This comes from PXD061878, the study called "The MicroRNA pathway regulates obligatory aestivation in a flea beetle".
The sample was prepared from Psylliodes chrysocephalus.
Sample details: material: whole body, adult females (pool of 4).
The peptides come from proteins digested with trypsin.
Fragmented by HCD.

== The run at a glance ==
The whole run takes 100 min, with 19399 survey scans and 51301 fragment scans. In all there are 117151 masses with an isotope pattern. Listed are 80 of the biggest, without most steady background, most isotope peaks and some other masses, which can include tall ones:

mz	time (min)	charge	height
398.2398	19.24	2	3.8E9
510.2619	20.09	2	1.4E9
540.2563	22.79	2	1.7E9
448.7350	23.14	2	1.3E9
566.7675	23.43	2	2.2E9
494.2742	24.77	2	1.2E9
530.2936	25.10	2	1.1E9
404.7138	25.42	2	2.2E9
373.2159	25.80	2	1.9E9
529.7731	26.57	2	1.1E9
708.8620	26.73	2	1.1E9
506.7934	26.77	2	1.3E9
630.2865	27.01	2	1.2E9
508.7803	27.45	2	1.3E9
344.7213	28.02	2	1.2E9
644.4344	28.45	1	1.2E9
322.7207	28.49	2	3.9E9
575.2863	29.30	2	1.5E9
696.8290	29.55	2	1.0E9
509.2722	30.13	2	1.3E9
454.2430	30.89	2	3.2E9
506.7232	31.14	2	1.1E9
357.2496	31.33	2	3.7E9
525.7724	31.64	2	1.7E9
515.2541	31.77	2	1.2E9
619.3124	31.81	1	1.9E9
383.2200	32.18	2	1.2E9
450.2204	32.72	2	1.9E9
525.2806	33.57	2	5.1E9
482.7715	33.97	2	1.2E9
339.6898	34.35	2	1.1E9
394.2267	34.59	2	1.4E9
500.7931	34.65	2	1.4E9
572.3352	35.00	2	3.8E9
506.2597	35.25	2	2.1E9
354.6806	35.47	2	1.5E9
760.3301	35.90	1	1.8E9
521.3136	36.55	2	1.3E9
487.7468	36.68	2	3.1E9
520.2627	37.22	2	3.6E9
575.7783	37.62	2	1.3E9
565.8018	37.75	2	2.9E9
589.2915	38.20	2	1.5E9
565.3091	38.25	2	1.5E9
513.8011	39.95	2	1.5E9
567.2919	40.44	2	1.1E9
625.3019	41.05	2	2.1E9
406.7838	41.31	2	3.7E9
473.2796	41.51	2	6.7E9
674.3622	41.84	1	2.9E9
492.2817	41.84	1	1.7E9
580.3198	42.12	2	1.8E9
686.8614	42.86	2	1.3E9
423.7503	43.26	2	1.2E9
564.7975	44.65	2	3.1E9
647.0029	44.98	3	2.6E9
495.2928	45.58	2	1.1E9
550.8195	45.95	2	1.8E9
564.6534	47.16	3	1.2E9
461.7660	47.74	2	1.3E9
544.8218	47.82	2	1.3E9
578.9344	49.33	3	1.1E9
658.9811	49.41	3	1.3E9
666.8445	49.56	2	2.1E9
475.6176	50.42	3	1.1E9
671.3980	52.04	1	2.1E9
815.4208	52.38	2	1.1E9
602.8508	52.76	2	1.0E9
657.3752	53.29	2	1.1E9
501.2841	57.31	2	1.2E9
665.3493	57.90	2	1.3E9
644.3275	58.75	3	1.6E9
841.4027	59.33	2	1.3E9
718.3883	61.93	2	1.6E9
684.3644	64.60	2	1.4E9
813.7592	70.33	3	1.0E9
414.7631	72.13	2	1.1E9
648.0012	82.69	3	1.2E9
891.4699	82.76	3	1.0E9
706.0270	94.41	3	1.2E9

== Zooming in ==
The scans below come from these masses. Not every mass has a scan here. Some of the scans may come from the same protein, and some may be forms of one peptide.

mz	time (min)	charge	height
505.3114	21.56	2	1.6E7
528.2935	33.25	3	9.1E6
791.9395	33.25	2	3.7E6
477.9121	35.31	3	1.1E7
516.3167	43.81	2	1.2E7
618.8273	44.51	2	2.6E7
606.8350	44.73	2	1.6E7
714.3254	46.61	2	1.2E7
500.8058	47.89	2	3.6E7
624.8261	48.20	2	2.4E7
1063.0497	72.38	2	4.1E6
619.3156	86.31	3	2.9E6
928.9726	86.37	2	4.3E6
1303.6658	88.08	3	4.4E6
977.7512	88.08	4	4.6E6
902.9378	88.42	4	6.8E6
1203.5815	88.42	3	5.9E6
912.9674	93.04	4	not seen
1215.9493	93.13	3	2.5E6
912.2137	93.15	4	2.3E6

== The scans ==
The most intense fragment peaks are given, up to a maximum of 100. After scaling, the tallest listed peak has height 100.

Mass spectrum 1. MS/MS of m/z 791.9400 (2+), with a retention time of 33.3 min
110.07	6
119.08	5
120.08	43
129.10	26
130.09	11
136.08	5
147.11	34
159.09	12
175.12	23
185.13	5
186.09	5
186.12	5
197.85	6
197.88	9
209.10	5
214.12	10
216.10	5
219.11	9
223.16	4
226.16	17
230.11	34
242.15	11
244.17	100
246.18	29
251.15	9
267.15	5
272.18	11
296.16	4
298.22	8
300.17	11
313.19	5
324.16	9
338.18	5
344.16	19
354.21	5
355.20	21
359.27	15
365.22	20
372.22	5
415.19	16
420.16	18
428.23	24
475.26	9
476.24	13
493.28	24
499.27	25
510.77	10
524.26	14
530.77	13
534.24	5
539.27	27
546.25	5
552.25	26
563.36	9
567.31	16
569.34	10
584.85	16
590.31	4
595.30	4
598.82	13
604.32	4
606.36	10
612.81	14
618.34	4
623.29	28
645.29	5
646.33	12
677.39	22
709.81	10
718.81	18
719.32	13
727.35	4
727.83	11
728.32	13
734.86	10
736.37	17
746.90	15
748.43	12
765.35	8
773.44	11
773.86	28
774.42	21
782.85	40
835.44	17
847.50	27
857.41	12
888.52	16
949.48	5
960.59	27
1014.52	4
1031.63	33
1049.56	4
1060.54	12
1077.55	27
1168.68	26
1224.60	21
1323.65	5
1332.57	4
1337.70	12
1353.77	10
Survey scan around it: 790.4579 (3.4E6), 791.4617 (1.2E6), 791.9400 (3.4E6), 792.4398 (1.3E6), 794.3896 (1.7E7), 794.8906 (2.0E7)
Fragment assignments: y(1) +K 147.11 | y(2) +V 246.18 | y(3) +L 359.27 | y(5) +GF 563.36 | y(7) +NA 748.43 | y(8) +V 847.50 | y(9) +I 960.59 | y(10) +A 1031.63 | y(11) +H 1168.68 | y(11)^2+ 584.85 | y(13) +NA 1353.77 | y(13)^2+ 677.39 | b(2) +TQ 230.11 | b(3) +N 344.16 | b(4) +A 415.19 | b(5) +H 552.25 | b(6) +A 623.29 | b(7) +I 736.37 | b(8) +V 835.44 | b(9) +N 949.48 | b(10)^2+ +A 510.77 | b(11) +G 1077.55 | b(11)^2+ 539.27 | b(12) +F 1224.60 | b(12)^2+ 612.81 | b(13) +L 1337.70 | y(1)-H2O 129.10 | y(1)-NH3 130.09 | b(5)-H2O 534.24 | b(11)-NH3^2+ 530.77 | a(5) 524.26 | a(6) 595.30 | int AI 185.13 | int NA 186.09 | int VN-CO 186.12 | int AH 209.10 | int VN 214.12 | immonium H 110.07 | immonium F 120.08
Peptide: TQNAHAIVNAGFLVK
Estimated probability: 99%

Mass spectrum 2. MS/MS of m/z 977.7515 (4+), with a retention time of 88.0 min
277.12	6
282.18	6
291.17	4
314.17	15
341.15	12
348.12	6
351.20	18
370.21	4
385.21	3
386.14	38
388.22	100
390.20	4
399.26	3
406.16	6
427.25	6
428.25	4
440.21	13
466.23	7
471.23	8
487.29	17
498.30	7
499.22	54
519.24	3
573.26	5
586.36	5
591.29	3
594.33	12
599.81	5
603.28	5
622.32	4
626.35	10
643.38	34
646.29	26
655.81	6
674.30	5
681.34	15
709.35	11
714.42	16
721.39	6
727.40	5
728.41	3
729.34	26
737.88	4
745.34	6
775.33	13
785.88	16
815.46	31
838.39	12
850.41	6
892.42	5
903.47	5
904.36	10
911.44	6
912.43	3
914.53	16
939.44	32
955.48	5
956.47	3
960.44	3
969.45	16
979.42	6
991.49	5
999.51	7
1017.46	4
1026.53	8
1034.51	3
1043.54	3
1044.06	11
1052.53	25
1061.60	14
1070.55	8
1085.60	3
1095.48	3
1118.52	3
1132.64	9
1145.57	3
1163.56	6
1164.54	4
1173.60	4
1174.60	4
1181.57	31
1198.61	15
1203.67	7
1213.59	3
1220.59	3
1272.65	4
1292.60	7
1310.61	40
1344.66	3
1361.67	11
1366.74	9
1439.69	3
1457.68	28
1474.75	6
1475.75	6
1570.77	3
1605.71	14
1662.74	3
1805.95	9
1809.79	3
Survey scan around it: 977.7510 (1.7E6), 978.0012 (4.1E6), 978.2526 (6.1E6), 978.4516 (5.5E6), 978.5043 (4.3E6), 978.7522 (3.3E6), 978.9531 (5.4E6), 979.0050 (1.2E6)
Fragment assignments: y(3) +GSK 291.17 | y(4) +P 388.22 | y(5) +V 487.29 | y(6) +V 586.36 | y(7) +G 643.38 | y(8) +A 714.42 | y(9) +T 815.46 | y(10) +V 914.53 | y(11) +F 1061.60 | y(12) +A 1132.64 | y(13) +A 1203.67 | y(14) +Y 1366.74 | y(18) 1805.95 | y(18)^2+ 903.47 | y(21)^2+ +PAL 1044.06 | b(3) +LEA 314.17 | b(4) +L 427.25 | b(5) +A 498.30 | b(6) +Q 626.35 | b(7) +T 727.40 | b(10) +SGQ 999.51 | b(11) +A 1070.55 | b(12) +Q 1198.61 | b(13) +Y 1361.67 | b(14) +I 1474.75 | y(4)-H2O 370.21 | b(11)-H2O 1052.53 | b(12)-NH3 1181.57 | b(13)-NH3 1344.66 | a(4) 399.26 | int PAL 282.18 | int PNE 341.15 | int MDT 348.12 | int EALA 385.21 | int PNEV 440.21 | int PNEVY 603.28 | int PALPNE 622.32 | b(14) 13C 1475.75
Peptide: LEALAQTSGQAQYIMDTPALPNEVYAAFVTAGVVPGSK
Estimated probability: 99%

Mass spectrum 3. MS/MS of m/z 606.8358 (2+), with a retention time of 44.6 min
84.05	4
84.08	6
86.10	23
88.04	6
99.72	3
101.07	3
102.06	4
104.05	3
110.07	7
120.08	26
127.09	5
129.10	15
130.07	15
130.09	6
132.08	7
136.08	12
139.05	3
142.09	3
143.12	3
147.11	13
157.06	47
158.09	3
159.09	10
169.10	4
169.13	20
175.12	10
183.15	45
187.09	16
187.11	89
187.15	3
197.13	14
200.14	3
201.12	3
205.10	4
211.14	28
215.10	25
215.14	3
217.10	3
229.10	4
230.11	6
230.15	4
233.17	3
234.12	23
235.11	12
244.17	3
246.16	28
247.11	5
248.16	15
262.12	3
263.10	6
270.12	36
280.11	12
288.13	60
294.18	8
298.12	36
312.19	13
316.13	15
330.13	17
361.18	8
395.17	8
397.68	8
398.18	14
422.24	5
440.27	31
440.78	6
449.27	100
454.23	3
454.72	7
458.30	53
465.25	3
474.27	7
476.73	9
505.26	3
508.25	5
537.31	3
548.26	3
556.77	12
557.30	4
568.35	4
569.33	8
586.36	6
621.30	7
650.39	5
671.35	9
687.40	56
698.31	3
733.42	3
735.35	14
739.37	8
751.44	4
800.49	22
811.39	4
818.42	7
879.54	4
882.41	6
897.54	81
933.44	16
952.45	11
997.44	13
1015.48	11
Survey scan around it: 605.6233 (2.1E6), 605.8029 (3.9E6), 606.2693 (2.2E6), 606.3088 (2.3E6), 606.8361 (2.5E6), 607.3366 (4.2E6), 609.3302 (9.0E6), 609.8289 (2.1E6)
Fragment assignments: y(1) +K 147.11 | y(2) +T 248.16 | y(4) +PI 458.30 | y(5) +Q 586.36 | y(6) +T 687.40 | y(7) +L 800.49 | y(8) +P 897.54 | y(8)^2+ 449.27 | b(2) +EW 316.13 | y(1)-H2O 129.10 | y(1)-NH3 130.09 | y(2)-H2O 230.15 | y(5)-H2O 568.35 | y(5)-NH3 569.33 | y(8)-H2O 879.54 | y(8)-H2O^2+ 440.27 | b(2)-H2O 298.12 | b(3)-H2O 395.17 | a(1) 102.06 | a(2) 288.13 | int PL-CO 183.15 | int LT-CO 187.15 | int LT-H2O 197.13 | int PL 211.14 | int LT 215.14 | int TQ 230.11 | int PLT-H2O 294.18 | int PLT 312.19 | int PLTQP 537.31 | int PLTQPI 650.39 | immonium E-H2O 84.05 | immonium K-NH3 84.08 | immonium L/I 86.10 | immonium Q 101.07 | immonium W 159.09
Peptide: EWPLTQPITK
Estimated probability: 99%

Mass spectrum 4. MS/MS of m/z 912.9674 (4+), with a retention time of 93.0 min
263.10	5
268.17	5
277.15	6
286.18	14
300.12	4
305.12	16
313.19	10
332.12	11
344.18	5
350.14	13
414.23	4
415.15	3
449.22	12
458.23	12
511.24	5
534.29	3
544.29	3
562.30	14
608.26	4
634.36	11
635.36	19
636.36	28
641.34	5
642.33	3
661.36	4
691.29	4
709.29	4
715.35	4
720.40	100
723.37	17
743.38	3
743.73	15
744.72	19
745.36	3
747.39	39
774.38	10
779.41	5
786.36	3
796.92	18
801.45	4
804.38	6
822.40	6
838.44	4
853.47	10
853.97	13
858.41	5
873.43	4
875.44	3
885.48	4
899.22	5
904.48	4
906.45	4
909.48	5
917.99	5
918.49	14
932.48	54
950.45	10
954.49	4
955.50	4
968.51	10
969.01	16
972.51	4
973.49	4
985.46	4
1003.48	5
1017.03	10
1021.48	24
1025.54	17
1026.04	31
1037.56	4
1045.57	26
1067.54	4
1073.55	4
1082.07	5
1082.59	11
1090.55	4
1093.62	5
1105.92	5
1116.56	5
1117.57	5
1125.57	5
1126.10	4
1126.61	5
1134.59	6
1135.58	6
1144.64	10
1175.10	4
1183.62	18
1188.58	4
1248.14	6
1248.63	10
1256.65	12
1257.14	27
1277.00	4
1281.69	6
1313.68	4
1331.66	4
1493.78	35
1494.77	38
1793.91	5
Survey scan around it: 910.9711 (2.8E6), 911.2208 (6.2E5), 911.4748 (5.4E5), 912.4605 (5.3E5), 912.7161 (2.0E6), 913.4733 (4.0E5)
Fragment assignments: y(6) 720.40 | y(8) +PD 932.48 | y(9) +L 1045.57 | y(10) +V 1144.64 | y(11) +H 1281.69 | y(13) +PD 1493.78 | y(13)^2+ 747.39 | y(14)^2+ +V 796.92 | y(15)^2+ +L 853.47 | y(16)^2+ +E 917.99 | y(17)^2+ +T 968.51 | y(18)^2+ +N 1025.54 | y(19)^2+ +L 1082.07 | y(22)^2+ +FDS 1256.65 | b(2) +LY 277.15 | b(5) +DDT 608.26 | b(6) +T 709.29 | b(7) +L 822.40 | b(8) +Q 950.45 | b(9) +A 1021.48 | y(8)-NH3^2+ 458.23 | y(10)-H2O 1126.61 | y(16)-NH3^2+ 909.48 | y(18)-NH3^2+ 1017.03 | y(19)-NH3^2+ 1073.55 | y(22)-NH3^2+ 1248.14 | b(6)-H2O 691.29 | b(7)-H2O 804.38 | b(9)-H2O 1003.48 | b(10)-H2O 1116.56 | int FD 263.10 | int DPS 300.12 | int LQA 313.19 | int TEL 344.18 | int TLQA 414.23 | int VPDH 449.22 | int PDHVL 562.30 | y(15)^2+ 13C 853.97 | y(16)^2+ 13C 918.49 | y(17)^2+ 13C 969.01 | y(18)^2+ 13C 1026.04 | b(10)-H2O 13C 1117.57 | y(22)^2+ 13C 1257.14 | y(13) 13C 1494.77
Peptide: LYDDTTLQAIFDSLNTELVPDHVLPDPSITFR isolated at M+3
Estimated probability: 98%

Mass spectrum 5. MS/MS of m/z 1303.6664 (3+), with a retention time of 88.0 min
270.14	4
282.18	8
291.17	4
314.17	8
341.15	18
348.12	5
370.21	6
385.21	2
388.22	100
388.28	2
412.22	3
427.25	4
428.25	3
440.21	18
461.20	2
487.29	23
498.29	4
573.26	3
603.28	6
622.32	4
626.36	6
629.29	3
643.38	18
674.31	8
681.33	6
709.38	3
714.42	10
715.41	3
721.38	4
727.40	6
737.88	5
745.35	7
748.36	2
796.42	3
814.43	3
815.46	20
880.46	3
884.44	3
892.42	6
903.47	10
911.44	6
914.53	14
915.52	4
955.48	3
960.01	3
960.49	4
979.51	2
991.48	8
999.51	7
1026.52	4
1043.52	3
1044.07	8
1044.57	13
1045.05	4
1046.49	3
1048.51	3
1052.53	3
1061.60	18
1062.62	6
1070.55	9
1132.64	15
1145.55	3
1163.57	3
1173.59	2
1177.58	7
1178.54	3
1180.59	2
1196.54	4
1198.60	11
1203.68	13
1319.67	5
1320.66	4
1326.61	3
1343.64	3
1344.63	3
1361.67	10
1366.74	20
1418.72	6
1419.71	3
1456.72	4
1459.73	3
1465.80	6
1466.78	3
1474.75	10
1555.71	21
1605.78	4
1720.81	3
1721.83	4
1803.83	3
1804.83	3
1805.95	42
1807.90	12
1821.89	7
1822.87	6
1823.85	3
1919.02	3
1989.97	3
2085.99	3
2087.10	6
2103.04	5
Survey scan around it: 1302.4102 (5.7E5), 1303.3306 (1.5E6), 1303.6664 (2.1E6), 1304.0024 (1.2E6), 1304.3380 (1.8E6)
Fragment assignments: y(3) +GSK 291.17 | y(4) +P 388.22 | y(5) +V 487.29 | y(7) +GV 643.38 | y(8) +A 714.42 | y(9) +T 815.46 | y(10) +V 914.53 | y(11) +F 1061.60 | y(12) +A 1132.64 | y(13) +A 1203.68 | y(14) +Y 1366.74 | y(15) +V 1465.80 | y(18) +PNE 1805.95 | y(18)^2+ 903.47 | y(19) +L 1919.02 | y(19)^2+ 960.01 | y(21) +PA 2087.10 | y(21)^2+ 1044.07 | y(27)^2+ 1419.71 | b(3) +LEA 314.17 | b(4) +L 427.25 | b(5) +A 498.29 | b(6) +Q 626.36 | b(7) +T 727.40 | b(8) +S 814.43 | b(10) +GQ 999.51 | b(11) +A 1070.55 | b(12) +Q 1198.60 | b(13) +Y 1361.67 | b(14) +I 1474.75 | b(15) +M 1605.78 | b(16) +D 1720.81 | b(17) +T 1821.89 | b(19) +PA 1989.97 | b(20) +L 2103.04 | y(4)-H2O 370.21 | y(11)-NH3 1044.57 | b(7)-H2O 709.38 | b(8)-H2O 796.42 | b(11)-H2O 1052.53 | b(12)-H2O 1180.59 | b(13)-H2O 1343.64 | b(13)-NH3 1344.63 | b(14)-H2O 1456.72 | b(17)-H2O 1803.83 | b(17)-NH3 1804.83 | b(20)-NH3 2085.99 | int TPA 270.14 | int PAL 282.18 | int PNE 341.15 | int MDT 348.12 | int PNEV 440.21 | int IMDT 461.20 | int PNEVY 603.28 | int PALPNE 622.32 | b(16) 13C 1721.83
Peptide: LEALAQTSGQAQYIMDTPALPNEVYAAFVTAGVVPGSK isolated at M+1
Estimated probability: 99%

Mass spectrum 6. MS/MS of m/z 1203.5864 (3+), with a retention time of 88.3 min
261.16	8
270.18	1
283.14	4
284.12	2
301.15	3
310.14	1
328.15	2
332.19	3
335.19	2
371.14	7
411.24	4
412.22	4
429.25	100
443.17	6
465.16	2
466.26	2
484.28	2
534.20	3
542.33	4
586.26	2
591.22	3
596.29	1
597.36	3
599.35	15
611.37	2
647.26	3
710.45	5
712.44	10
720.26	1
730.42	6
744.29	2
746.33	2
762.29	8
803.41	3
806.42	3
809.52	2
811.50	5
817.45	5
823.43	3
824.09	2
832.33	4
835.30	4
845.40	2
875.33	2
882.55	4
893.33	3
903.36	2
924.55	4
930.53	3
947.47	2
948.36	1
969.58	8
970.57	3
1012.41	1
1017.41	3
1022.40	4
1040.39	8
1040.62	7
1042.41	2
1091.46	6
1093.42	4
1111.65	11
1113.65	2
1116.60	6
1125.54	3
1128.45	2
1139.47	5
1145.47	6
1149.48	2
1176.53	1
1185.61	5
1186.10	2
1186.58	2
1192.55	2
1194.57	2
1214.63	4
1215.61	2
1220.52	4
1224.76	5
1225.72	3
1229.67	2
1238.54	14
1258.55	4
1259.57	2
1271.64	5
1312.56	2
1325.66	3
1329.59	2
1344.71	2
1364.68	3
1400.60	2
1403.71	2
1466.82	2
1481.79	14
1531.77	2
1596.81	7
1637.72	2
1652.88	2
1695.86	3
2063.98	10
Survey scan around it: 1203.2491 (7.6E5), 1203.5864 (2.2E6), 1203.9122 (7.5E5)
Fragment assignments: y(2) +NK 261.16 | y(3) +A 332.19 | y(4) +P 429.25 | y(5) +I 542.33 | y(6) +G 599.35 | y(7) +L 712.44 | y(8) +V 811.50 | y(9) +A 882.55 | y(10) +S 969.58 | y(11) +A 1040.62 | y(12) +A 1111.65 | y(15) +NQL 1466.82 | y(17) +DA 1652.88 | b(8) 845.40 | b(10) +DM 1091.46 | b(11) +F 1238.54 | b(15) 1637.72 | y(4)-H2O 411.24 | y(4)-NH3 412.22 | b(11)-H2O 1220.52 | int VLG 270.18 | int PAN 283.14 | int AASA 301.15 | int PTE-H2O 310.14 | int PTE 328.15 | int PTED 443.17 | int PSSQW 586.26 | int PTEDGF 647.26
Peptide: VVPTEDGFDMFPSSQWMDANQLAASAVLGIPANK isolated at M+2
Estimated probability: 95%

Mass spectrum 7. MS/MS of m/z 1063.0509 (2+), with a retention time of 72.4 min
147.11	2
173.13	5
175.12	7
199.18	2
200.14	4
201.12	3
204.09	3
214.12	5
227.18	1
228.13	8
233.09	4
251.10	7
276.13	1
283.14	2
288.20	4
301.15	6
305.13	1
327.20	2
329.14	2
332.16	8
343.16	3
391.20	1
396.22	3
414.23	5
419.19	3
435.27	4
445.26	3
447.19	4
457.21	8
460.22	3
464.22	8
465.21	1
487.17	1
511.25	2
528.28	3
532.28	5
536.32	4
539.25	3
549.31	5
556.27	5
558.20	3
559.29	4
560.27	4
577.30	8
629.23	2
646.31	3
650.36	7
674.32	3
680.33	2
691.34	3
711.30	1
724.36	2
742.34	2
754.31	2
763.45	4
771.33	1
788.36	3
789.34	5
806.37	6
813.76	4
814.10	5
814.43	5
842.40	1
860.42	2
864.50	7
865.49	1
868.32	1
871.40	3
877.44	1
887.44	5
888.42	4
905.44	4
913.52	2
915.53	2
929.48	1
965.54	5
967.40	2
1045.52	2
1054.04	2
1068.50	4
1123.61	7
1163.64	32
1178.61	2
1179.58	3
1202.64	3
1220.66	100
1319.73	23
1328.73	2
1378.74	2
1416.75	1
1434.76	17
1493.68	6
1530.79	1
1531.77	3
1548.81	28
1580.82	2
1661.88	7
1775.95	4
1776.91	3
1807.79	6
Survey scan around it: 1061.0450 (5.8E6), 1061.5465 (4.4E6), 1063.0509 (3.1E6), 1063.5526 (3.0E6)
Fragment assignments: y(1) +R 175.12 | y(2) +L 288.20 | y(3) +F 435.27 | y(4) +T 536.32 | y(5) +N 650.36 | y(6) +L 763.45 | y(7) +T 864.50 | y(8) +T 965.54 | y(10) +PT 1163.64 | y(11) +G 1220.66 | y(12) +V 1319.73 | y(13) +D 1434.76 | y(14) +N 1548.81 | y(15) +L 1661.88 | b(2) +YS 251.10 | b(4) +VN 464.22 | b(5) +L 577.30 | b(6) +N 691.34 | b(7) +D 806.37 | b(8) +V 905.44 | y(13)-H2O 1416.75 | y(14)-H2O 1530.79 | y(14)-NH3 1531.77 | b(2)-H2O 233.09 | b(3)-H2O 332.16 | b(4)-NH3 447.19 | b(5)-H2O 559.29 | b(5)-NH3 560.27 | b(6)-NH3 674.32 | b(7)-H2O 788.36 | b(7)-NH3 789.34 | a(5) 549.31 | a(8) 877.44 | precursor-H2O^2+ 1054.04 | int NL-CO 200.14 | int VN 214.12 | int NL 228.13 | int SVN-H2O 283.14 | int SVN 301.15 | int VNL 327.20 | int NDV 329.14 | int LND 343.16 | int NLND 457.21
Peptide: YSVNLNDVGPTTTLNTFLR
Estimated probability: 99%

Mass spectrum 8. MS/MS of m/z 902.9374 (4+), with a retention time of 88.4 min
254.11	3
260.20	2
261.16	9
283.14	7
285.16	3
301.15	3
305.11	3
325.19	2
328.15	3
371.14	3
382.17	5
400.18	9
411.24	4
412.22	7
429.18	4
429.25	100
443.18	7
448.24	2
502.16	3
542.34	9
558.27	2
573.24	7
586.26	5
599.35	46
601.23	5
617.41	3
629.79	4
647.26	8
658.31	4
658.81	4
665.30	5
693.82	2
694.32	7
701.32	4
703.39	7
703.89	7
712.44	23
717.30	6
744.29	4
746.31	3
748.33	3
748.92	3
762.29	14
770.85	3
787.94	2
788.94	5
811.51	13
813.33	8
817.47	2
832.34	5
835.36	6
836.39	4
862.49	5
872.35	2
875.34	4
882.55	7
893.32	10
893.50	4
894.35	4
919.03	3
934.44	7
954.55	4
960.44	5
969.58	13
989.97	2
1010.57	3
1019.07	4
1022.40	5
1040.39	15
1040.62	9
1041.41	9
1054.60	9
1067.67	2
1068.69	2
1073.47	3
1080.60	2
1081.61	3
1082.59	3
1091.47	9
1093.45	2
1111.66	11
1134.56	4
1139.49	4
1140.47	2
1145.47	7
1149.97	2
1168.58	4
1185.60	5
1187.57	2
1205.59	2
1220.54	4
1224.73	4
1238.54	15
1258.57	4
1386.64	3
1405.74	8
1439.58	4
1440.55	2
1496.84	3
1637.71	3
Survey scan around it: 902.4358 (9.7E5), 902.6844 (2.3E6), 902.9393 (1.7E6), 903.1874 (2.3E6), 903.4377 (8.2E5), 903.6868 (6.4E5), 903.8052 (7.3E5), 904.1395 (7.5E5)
Fragment assignments: y(2) +NK 261.16 | y(4) +PA 429.25 | y(5) +I 542.34 | y(6) +G 599.35 | y(7) +L 712.44 | y(8) +V 811.51 | y(9) +A 882.55 | y(10) +S 969.58 | y(11) +A 1040.62 | y(12) +A 1111.66 | y(13) +L 1224.73 | b(9) 960.44 | b(10) +M 1091.47 | b(11) +F 1238.54 | b(15) 1637.71 | y(4)-H2O 411.24 | y(4)-NH3 412.22 | b(10)-H2O 1073.47 | b(11)-H2O 1220.54 | int PAN 283.14 | int AASA 301.15 | int PTE 328.15 | int PSSQ 400.18 | int PTED 443.18 | int PSSQWM 717.30
Peptide: VVPTEDGFDMFPSSQWMDANQLAASAVLGIPANK isolated at M+2
Estimated probability: 65%
Close rivals: VVPTEDGFDMFPSSQWMDAN[Deamidated]QLAASAVLGIPANK isolated at M+1, 15%
Either deamidation, or the instrument picked a heavier isotope.

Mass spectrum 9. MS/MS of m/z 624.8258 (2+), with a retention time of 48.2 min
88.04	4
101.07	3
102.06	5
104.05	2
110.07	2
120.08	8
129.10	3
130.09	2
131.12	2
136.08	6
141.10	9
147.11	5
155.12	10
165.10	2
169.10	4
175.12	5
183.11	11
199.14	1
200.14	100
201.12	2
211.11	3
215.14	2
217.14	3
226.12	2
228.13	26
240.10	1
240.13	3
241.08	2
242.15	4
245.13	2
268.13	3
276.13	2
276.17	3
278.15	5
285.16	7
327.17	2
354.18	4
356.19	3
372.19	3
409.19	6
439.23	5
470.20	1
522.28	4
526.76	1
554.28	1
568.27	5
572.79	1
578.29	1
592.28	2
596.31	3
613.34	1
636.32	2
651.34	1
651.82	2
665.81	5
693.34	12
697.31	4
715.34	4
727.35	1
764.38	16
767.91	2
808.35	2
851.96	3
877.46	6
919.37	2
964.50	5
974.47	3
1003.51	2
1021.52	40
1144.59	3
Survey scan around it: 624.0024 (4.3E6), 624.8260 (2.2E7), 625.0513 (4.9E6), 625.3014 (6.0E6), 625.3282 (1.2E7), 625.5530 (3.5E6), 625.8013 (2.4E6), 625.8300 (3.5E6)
Fragment assignments: y(1) +K 147.11 | y(2) +M 278.15 | y(3) +M 409.19 | y(4) +L 522.28 | y(5) +N 636.32 | y(6) +G 693.34 | y(7) +A 764.38 | y(8) +L 877.46 | y(9) +S 964.50 | y(10) +G 1021.52 | b(2) +NI 228.13 | b(3) +G 285.16 | b(4) +S 372.19 | y(1)-H2O 129.10 | y(1)-NH3 130.09 | y(10)-H2O 1003.51 | b(2)-NH3 211.11 | b(3)-NH3 268.13 | b(4)-H2O 354.18 | a(2) 200.14 | int SL-H2O 183.11 | int SL 201.12 | int LM-CO 217.14 | int LAG 242.15 | int LM 245.13 | int LAGN 356.19 | immonium M 104.05
Peptide: NIGSLAGNLMMK
Estimated probability: 99%

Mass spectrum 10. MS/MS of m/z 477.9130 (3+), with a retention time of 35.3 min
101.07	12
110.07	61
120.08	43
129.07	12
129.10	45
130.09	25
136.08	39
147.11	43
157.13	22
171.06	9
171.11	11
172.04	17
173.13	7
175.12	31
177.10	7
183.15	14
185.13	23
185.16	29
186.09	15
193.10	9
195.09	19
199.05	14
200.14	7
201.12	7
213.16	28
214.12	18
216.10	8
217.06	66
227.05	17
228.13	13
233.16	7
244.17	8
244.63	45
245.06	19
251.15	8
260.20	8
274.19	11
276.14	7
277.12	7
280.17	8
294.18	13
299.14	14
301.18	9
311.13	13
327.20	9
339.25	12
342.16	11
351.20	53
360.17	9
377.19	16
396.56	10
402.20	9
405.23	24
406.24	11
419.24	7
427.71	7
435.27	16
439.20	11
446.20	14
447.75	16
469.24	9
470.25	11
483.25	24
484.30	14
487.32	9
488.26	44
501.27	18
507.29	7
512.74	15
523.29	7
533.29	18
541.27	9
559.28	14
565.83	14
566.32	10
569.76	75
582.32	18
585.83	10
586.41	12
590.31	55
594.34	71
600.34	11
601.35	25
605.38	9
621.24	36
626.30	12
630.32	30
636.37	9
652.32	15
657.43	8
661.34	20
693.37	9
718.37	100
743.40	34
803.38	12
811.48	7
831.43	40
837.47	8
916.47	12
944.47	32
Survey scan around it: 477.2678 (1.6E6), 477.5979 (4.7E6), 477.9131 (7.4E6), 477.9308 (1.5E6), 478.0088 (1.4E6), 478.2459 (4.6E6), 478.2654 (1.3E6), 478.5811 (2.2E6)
Fragment assignments: y(1) +K 147.11 | y(2) +F 294.18 | y(3) +G 351.20 | y(4) +H 488.26 | y(4)^2+ 244.63 | y(5) +L 601.35 | y(5)^2+ 301.18 | y(7) +PI 811.48 | y(9)^2+ +YR 565.83 | y(10)^2+ +G 594.34 | y(10)^3+ 396.56 | b(2) +C[Pyro-carbamidomethyl]T 245.06 | b(5) +GYR 621.24 | b(5)^2+ 311.13 | b(8) +PIL 944.47 | b(9)^2+ +H 541.27 | y(1)-H2O 129.10 | y(1)-NH3 130.09 | y(4)-H2O 470.25 | y(10)-NH3^2+ 585.83 | b(2)-H2O 227.05 | a(2) 217.06 | a(8) 916.47 | int HGF 342.16 | int GYR 377.19 | immonium H 110.07 | immonium F 120.08 | immonium Y 136.08
Peptide: C[Pyro-carbamidomethyl]TGYRPILHGFK
Estimated probability: 75%

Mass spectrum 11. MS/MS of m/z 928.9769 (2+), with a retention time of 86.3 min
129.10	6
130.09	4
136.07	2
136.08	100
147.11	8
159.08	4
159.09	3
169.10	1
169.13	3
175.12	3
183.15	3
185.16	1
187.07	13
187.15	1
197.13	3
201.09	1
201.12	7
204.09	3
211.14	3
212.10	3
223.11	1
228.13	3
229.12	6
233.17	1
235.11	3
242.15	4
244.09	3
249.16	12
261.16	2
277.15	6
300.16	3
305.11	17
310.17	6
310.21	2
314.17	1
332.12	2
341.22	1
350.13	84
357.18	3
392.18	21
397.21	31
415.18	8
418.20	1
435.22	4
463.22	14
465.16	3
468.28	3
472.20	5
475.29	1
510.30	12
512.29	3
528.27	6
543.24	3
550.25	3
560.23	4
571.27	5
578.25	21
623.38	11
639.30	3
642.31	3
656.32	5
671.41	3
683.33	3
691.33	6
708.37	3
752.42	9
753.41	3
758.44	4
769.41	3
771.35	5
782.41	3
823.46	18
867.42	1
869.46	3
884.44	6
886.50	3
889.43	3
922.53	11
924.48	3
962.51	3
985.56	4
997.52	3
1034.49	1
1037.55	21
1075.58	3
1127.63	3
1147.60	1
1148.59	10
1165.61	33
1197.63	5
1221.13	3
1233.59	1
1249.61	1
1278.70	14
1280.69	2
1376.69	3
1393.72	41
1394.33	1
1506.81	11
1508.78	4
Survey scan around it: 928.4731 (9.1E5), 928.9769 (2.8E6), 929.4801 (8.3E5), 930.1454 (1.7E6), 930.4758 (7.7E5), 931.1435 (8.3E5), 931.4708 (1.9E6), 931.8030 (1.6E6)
Fragment assignments: y(1) +K 147.11 | y(2) +Y 310.17 | y(3) +S 397.21 | y(4) +I 510.30 | y(5) +L 623.38 | y(6) +E 752.42 | y(7) +A 823.46 | y(8) +V 922.53 | y(9) +D 1037.55 | y(10) +Q 1165.61 | y(11) +I 1278.70 | y(12) +D 1393.72 | y(13) +I 1506.81 | b(2) +DA 187.07 | b(3) +Y 350.13 | b(4) +I 463.22 | b(5) +D 578.25 | b(6) +I 691.33 | y(1)-H2O 129.10 | y(1)-NH3 130.09 | y(10)-H2O 1147.60 | y(10)-NH3 1148.59 | y(12)-NH3 1376.69 | b(3)-H2O 332.12 | b(5)-H2O 560.23 | a(2) 159.08 | a(4) 435.22 | a(5) 550.25 | int AE 201.09 | int IS 201.12 | int ID 229.12 | int AY 235.11 | int IQ 242.15 | int QD 244.09 | int YI-CO 249.16 | int YI 277.15 | int VAE 300.16 | int AEL 314.17 | int DIQ 357.18 | int YID 392.18 | int DVAE 415.18 | int DIQD 472.20 | immonium Y 136.08
Peptide: DAYIDIQDVAELISYK isolated at M+1
Estimated probability: 99%

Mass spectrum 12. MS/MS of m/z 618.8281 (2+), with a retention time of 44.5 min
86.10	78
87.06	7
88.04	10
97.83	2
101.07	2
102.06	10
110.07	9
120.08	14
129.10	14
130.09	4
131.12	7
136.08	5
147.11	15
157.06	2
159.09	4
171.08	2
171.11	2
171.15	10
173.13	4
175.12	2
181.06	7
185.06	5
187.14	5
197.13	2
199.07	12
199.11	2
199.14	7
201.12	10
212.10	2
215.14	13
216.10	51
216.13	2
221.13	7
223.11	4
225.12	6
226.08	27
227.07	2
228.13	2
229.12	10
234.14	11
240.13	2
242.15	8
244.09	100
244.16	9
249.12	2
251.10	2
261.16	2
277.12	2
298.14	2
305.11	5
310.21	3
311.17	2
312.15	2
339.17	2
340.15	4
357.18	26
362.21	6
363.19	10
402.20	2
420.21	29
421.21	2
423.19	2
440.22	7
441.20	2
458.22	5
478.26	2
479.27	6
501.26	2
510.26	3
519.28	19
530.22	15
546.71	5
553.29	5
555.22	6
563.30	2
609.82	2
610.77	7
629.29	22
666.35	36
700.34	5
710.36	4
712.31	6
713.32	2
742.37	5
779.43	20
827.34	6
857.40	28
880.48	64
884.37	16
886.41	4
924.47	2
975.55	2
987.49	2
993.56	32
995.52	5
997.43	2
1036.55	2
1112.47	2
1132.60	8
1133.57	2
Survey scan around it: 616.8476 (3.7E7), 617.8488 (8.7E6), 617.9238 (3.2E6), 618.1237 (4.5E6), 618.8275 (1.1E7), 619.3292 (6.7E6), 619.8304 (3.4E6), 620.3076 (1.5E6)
Fragment assignments: y(1) +K 147.11 | y(3) +SE 363.19 | y(4) +G 420.21 | y(5) +V 519.28 | y(6) +F 666.35 | y(7) +L 779.43 | y(8) +T 880.48 | y(9) +I 993.56 | b(2) +NE 244.09 | b(3) +I 357.18 | b(4) +T 458.22 | y(1)-H2O 129.10 | y(1)-NH3 130.09 | y(4)-H2O 402.20 | y(5)-H2O 501.26 | y(9)-H2O 975.55 | b(2)-H2O 226.08 | b(2)-NH3 227.07 | b(3)-H2O 339.17 | b(3)-NH3 340.15 | b(4)-H2O 440.22 | b(4)-NH3 441.20 | b(5)-H2O 553.29 | a(1) 87.06 | a(2) 216.10 | precursor-H2O^2+ 609.82 | int IT-CO 187.14 | int IT-H2O 197.13 | int IT 215.14 | int LF 261.16 | int TLF 362.21 | immonium L/I 86.10 | immonium E 102.06 | immonium F 120.08
Peptide: NEITLFVGSEK
Estimated probability: 95%

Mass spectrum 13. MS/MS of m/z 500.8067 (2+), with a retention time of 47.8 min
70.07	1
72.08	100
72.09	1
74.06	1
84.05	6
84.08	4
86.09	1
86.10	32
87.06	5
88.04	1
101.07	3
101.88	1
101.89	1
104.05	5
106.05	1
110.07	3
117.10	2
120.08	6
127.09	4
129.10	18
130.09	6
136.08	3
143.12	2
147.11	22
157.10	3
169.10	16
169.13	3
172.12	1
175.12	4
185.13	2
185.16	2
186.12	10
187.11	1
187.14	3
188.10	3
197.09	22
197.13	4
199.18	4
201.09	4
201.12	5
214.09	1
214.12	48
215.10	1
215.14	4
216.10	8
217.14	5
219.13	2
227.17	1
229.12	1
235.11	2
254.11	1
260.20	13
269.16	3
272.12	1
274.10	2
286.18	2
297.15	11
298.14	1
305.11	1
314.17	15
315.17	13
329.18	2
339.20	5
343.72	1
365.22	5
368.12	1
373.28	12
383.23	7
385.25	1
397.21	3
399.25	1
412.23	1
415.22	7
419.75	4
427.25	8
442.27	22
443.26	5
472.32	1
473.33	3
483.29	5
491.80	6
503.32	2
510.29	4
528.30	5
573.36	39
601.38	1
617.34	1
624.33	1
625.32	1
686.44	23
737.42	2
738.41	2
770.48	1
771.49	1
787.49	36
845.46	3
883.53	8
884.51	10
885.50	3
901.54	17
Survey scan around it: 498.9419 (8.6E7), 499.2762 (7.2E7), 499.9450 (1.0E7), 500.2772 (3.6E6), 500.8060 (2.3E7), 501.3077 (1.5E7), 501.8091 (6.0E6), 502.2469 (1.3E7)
Fragment assignments: y(1) +K 147.11 | y(2) +L 260.20 | y(3) +L 373.28 | y(5) +AE 573.36 | y(6) +L 686.44 | y(6)^2+ 343.72 | y(7) +T 787.49 | y(8) +N 901.54 | b(2) +VN 214.12 | b(3) +T 315.17 | y(1)-H2O 129.10 | y(1)-NH3 130.09 | y(7)-H2O^2+ 385.25 | y(8)-H2O 883.53 | y(8)-NH3 884.51 | y(8)-H2O^2+ 442.27 | b(2)-NH3 197.09 | b(3)-H2O 297.15 | b(3)-NH3 298.14 | a(2) 186.12 | precursor-H2O^2+ 491.80 | int LA 185.13 | int TL-CO 187.14 | int NT-CO 188.10 | int TL-H2O 197.13 | int LL-CO 199.18 | int AE 201.09 | int TL 215.14 | int NT 216.10 | int LL 227.17 | int TLA 286.18 | int LAE 314.17 | int NTL 329.18 | int TLAE 415.22 | int LAEL 427.25 | immonium V 72.08 | immonium T 74.06 | immonium E-H2O 84.05 | immonium K-NH3 84.08 | immonium L/I 86.10 | immonium N 87.06
Peptide: VNTLAELLK
Estimated probability: 99%

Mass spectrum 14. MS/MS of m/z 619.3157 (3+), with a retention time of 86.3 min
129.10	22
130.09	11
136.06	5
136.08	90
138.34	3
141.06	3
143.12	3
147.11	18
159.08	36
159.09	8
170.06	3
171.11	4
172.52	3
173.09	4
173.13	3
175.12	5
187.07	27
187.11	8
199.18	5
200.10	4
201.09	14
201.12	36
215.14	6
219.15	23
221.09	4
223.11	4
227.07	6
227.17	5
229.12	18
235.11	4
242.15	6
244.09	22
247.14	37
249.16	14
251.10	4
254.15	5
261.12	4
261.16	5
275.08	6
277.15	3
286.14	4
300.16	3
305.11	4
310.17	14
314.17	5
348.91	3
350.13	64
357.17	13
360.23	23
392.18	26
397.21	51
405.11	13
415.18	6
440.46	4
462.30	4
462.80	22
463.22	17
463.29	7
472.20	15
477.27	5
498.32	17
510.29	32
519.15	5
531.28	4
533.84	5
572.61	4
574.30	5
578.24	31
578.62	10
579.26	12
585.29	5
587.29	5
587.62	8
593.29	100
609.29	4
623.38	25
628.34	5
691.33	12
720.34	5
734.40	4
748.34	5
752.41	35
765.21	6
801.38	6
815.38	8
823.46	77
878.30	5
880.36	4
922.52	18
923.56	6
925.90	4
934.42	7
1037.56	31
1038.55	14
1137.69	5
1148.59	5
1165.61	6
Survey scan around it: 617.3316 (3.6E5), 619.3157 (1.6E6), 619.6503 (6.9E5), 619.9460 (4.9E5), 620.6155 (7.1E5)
Fragment assignments: y(1) +K 147.11 | y(2) +Y 310.17 | y(3) +S 397.21 | y(4) +I 510.29 | y(5) +L 623.38 | y(6) +E 752.41 | y(7) +A 823.46 | y(8) +V 922.52 | y(9) +D 1037.56 | y(10) +Q 1165.61 | b(2) +DA 187.07 | b(3) +Y 350.13 | b(4) +I 463.22 | b(5) +D 578.24 | b(6) +I 691.33 | b(8) +QD 934.42 | y(1)-H2O 129.10 | y(1)-NH3 130.09 | y(10)-NH3 1148.59 | y(10)-H2O^2+ 574.30 | b(7)-H2O 801.38 | a(2) 159.08 | int VA-CO 143.12 | int VA 171.11 | int AE-CO 173.09 | int IS-CO 173.13 | int LI-CO 199.18 | int AE 201.09 | int IS 201.12 | int SY-CO 223.11 | int LI 227.17 | int ID 229.12 | int AY 235.11 | int IQ 242.15 | int QD 244.09 | int YI-CO 249.16 | int SY 251.10 | int YI 277.15 | int DVA 286.14 | int VAE 300.16 | int AEL 314.17 | int YID 392.18 | int DVAE 415.18 | int DIQD 472.20 | int LISY 477.27 | immonium Y 136.08
Peptide: DAYIDIQDVAELISYK
Estimated probability: 99%

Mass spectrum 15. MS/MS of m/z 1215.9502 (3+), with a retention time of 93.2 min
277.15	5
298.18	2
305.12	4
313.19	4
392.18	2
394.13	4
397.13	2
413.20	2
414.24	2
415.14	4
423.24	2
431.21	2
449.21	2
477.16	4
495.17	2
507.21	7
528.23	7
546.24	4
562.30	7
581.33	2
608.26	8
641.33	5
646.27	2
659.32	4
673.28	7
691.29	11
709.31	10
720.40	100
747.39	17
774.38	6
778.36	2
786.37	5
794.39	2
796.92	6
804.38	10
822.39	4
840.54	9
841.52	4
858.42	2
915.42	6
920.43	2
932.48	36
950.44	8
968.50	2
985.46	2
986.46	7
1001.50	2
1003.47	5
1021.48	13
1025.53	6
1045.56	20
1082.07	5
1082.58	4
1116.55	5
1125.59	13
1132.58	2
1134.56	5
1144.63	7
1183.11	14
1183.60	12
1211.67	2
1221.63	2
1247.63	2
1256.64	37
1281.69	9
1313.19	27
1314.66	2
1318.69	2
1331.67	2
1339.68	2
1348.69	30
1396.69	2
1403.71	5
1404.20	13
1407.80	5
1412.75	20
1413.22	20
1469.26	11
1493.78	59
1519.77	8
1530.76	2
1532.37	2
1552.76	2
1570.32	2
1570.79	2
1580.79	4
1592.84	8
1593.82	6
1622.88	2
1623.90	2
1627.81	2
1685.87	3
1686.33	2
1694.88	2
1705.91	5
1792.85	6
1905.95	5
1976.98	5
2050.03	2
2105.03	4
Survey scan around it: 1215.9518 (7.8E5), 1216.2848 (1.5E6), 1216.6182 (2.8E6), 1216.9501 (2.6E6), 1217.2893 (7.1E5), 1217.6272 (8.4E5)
Fragment assignments: y(3) +TFR 423.24 | y(6) +PSI 720.40 | y(8) +PD 932.48 | y(9) +L 1045.56 | y(10) +V 1144.63 | y(11) +H 1281.69 | y(13) +PD 1493.78 | y(13)^2+ 747.39 | y(14) +V 1592.84 | y(14)^2+ 796.92 | y(15) +L 1705.91 | y(17)^2+ +TE 968.50 | y(18) +N 2050.03 | y(18)^2+ 1025.53 | y(19)^2+ +L 1082.07 | y(20)^2+ +S 1125.59 | y(21)^2+ +D 1183.11 | y(22)^2+ +F 1256.64 | y(23)^2+ +I 1313.19 | y(24)^2+ +A 1348.69 | y(25)^2+ +Q 1412.75 | y(26)^2+ +L 1469.26 | y(27)^2+ +T 1519.77 | y(28)^2+ +T 1570.32 | y(29)^2+ +D 1627.81 | b(2) +LY 277.15 | b(3) +D 392.18 | b(4) +D 507.21 | b(5) +T 608.26 | b(6) +T 709.31 | b(7) +L 822.39 | b(8) +Q 950.44 | b(9) +A 1021.48 | b(10) +I 1134.56 | b(12) +FD 1396.69 | y(22)-H2O^2+ 1247.63 | y(24)-H2O^2+ 1339.68 | y(25)-H2O^2+ 1403.71 | y(25)-NH3^2+ 1404.20 | b(6)-H2O 691.29 | b(7)-H2O 804.38 | b(9)-H2O 1003.47 | b(10)-H2O 1116.55 | a(7) 794.39 | int PSI 298.18 | int LQA 313.19 | int YDD 394.13 | int DPSI 413.20 | int TLQA 414.24 | int DTTL 431.21 | int VPDH 449.21 | int YDDT 495.17 | int PDHVL 562.30
Peptide: LYDDTTLQAIFDSLNTELVPDHVLPDPSITFR
Estimated probability: 99%

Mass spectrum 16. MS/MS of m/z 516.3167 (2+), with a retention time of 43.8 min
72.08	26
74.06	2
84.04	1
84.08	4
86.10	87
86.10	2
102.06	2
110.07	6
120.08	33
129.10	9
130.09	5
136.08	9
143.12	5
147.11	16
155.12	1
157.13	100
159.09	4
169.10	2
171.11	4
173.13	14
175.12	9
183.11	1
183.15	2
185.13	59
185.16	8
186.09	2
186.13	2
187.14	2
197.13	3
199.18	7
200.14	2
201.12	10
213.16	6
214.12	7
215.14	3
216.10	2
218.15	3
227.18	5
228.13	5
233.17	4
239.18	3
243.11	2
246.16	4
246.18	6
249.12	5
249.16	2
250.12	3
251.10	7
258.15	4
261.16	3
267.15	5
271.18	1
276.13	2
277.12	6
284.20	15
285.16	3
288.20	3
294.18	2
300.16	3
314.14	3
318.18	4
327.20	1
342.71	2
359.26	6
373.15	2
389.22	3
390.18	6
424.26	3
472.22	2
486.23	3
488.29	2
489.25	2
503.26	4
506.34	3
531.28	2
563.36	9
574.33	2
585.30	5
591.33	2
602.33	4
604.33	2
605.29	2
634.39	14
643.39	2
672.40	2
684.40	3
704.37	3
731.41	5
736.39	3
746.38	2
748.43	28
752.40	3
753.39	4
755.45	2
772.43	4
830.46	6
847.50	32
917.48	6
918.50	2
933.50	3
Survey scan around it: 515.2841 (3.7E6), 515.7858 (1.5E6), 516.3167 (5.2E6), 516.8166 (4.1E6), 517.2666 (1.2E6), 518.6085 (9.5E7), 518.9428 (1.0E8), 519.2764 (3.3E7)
Relative to scan 1, the neutral mass is about 551.25 Da lighter. Recurring here: scan 1's y(1), y(2), y(3), y(5), y(7) and y(8). Moved by the same mass: scan 1's b(7) to 185.13 (b(2) here), b(8) to 284.20 (b(3) here).
Fragment assignments: y(1) +K 147.11 | y(2) +V 246.18 | y(3) +L 359.26 | y(4) +F 506.34 | y(5) +G 563.36 | y(6) +A 634.39 | y(7) +N 748.43 | y(8) +V 847.50 | y(8)^2+ 424.26 | b(2) +AI 185.13 | b(3) +V 284.20 | y(1)-H2O 129.10 | y(1)-NH3 130.09 | y(7)-NH3 731.41 | a(2) 157.13 | int IV-CO 185.16 | int NA 186.09 | int IV 213.16 | int VN 214.12 | int NAG 243.11 | int FL 261.16 | int AGF 276.13 | int VNA 285.16 | int GFL 318.18 | int IVN 327.20 | int AGFL 389.22 | int NAGF 390.18 | immonium V 72.08 | immonium K-NH3 84.08 | immonium L/I 86.10 | immonium F 120.08
Peptide: AIVNAGFLVK
Estimated probability: 99%

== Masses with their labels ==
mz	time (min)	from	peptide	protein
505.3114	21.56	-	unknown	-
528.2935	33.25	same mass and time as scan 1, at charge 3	TQNAHAIVNAGFLVK	Indole-3-acetaldehyde oxidase (A0A9P0CKE7)
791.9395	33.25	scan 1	TQNAHAIVNAGFLVK	Indole-3-acetaldehyde oxidase (A0A9P0CKE7)
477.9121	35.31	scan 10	C[Pyro-carbamidomethyl]TGYRPILHGFK (uncertain)	Indole-3-acetaldehyde oxidase (A0A9P0CKE7), if the peptide is right
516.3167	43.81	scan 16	AIVNAGFLVK	Indole-3-acetaldehyde oxidase (A0A9P0CKE7)
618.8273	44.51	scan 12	NEITLFVGSEK	Indole-3-acetaldehyde oxidase (A0A9P0CKE7)
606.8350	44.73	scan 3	EWPLTQPITK	Indole-3-acetaldehyde oxidase (A0A9P0CKE7)
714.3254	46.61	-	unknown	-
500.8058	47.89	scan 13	VNTLAELLK	Indole-3-acetaldehyde oxidase (A0A9P0CKE7)
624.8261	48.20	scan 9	NIGSLAGNLMMK	Indole-3-acetaldehyde oxidase (A0A9P0CKE7)
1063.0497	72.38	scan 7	YSVNLNDVGPTTTLNTFLR	Indole-3-acetaldehyde oxidase (A0A9P0CKE7)
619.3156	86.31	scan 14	DAYIDIQDVAELISYK	Indole-3-acetaldehyde oxidase (A0A9P0CKE7)
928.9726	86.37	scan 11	DAYIDIQDVAELISYK isolated at M+1	Indole-3-acetaldehyde oxidase (A0A9P0CKE7)
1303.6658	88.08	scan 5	LEALAQTSGQAQYIMDTPALPNEVYAAFVTAGVVPGSK isolated at M+1	Indole-3-acetaldehyde oxidase (A0A9P0CKE7)
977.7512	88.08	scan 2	LEALAQTSGQAQYIMDTPALPNEVYAAFVTAGVVPGSK	Indole-3-acetaldehyde oxidase (A0A9P0CKE7)
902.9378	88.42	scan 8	VVPTEDGFDMFPSSQWMDANQLAASAVLGIPANK isolated at M+2 (uncertain)	Indole-3-acetaldehyde oxidase (A0A9P0CKE7)
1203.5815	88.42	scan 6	VVPTEDGFDMFPSSQWMDANQLAASAVLGIPANK isolated at M+2	Indole-3-acetaldehyde oxidase (A0A9P0CKE7)
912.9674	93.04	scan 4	LYDDTTLQAIFDSLNTELVPDHVLPDPSITFR isolated at M+3	Indole-3-acetaldehyde oxidase (A0A9P0CKE7)
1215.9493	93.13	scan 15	LYDDTTLQAIFDSLNTELVPDHVLPDPSITFR	Indole-3-acetaldehyde oxidase (A0A9P0CKE7)
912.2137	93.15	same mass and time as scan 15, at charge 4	LYDDTTLQAIFDSLNTELVPDHVLPDPSITFR	Indole-3-acetaldehyde oxidase (A0A9P0CKE7)

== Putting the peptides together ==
- Scans 1, 2, 3, 4, 5, 6, 7, 8, 9, 11, 12, 13, 14, 15 and 16: 11 peptides of Indole-3-acetaldehyde oxidase (PSYICH_LOCUS2280, A0A9P0CKE7). These scans cover residues 5-34, 208-216, 244-259, 309-320, 391-405, 440-471, 520-567 and 709-742 of its 1249 residues. Scan 10 may belong here too.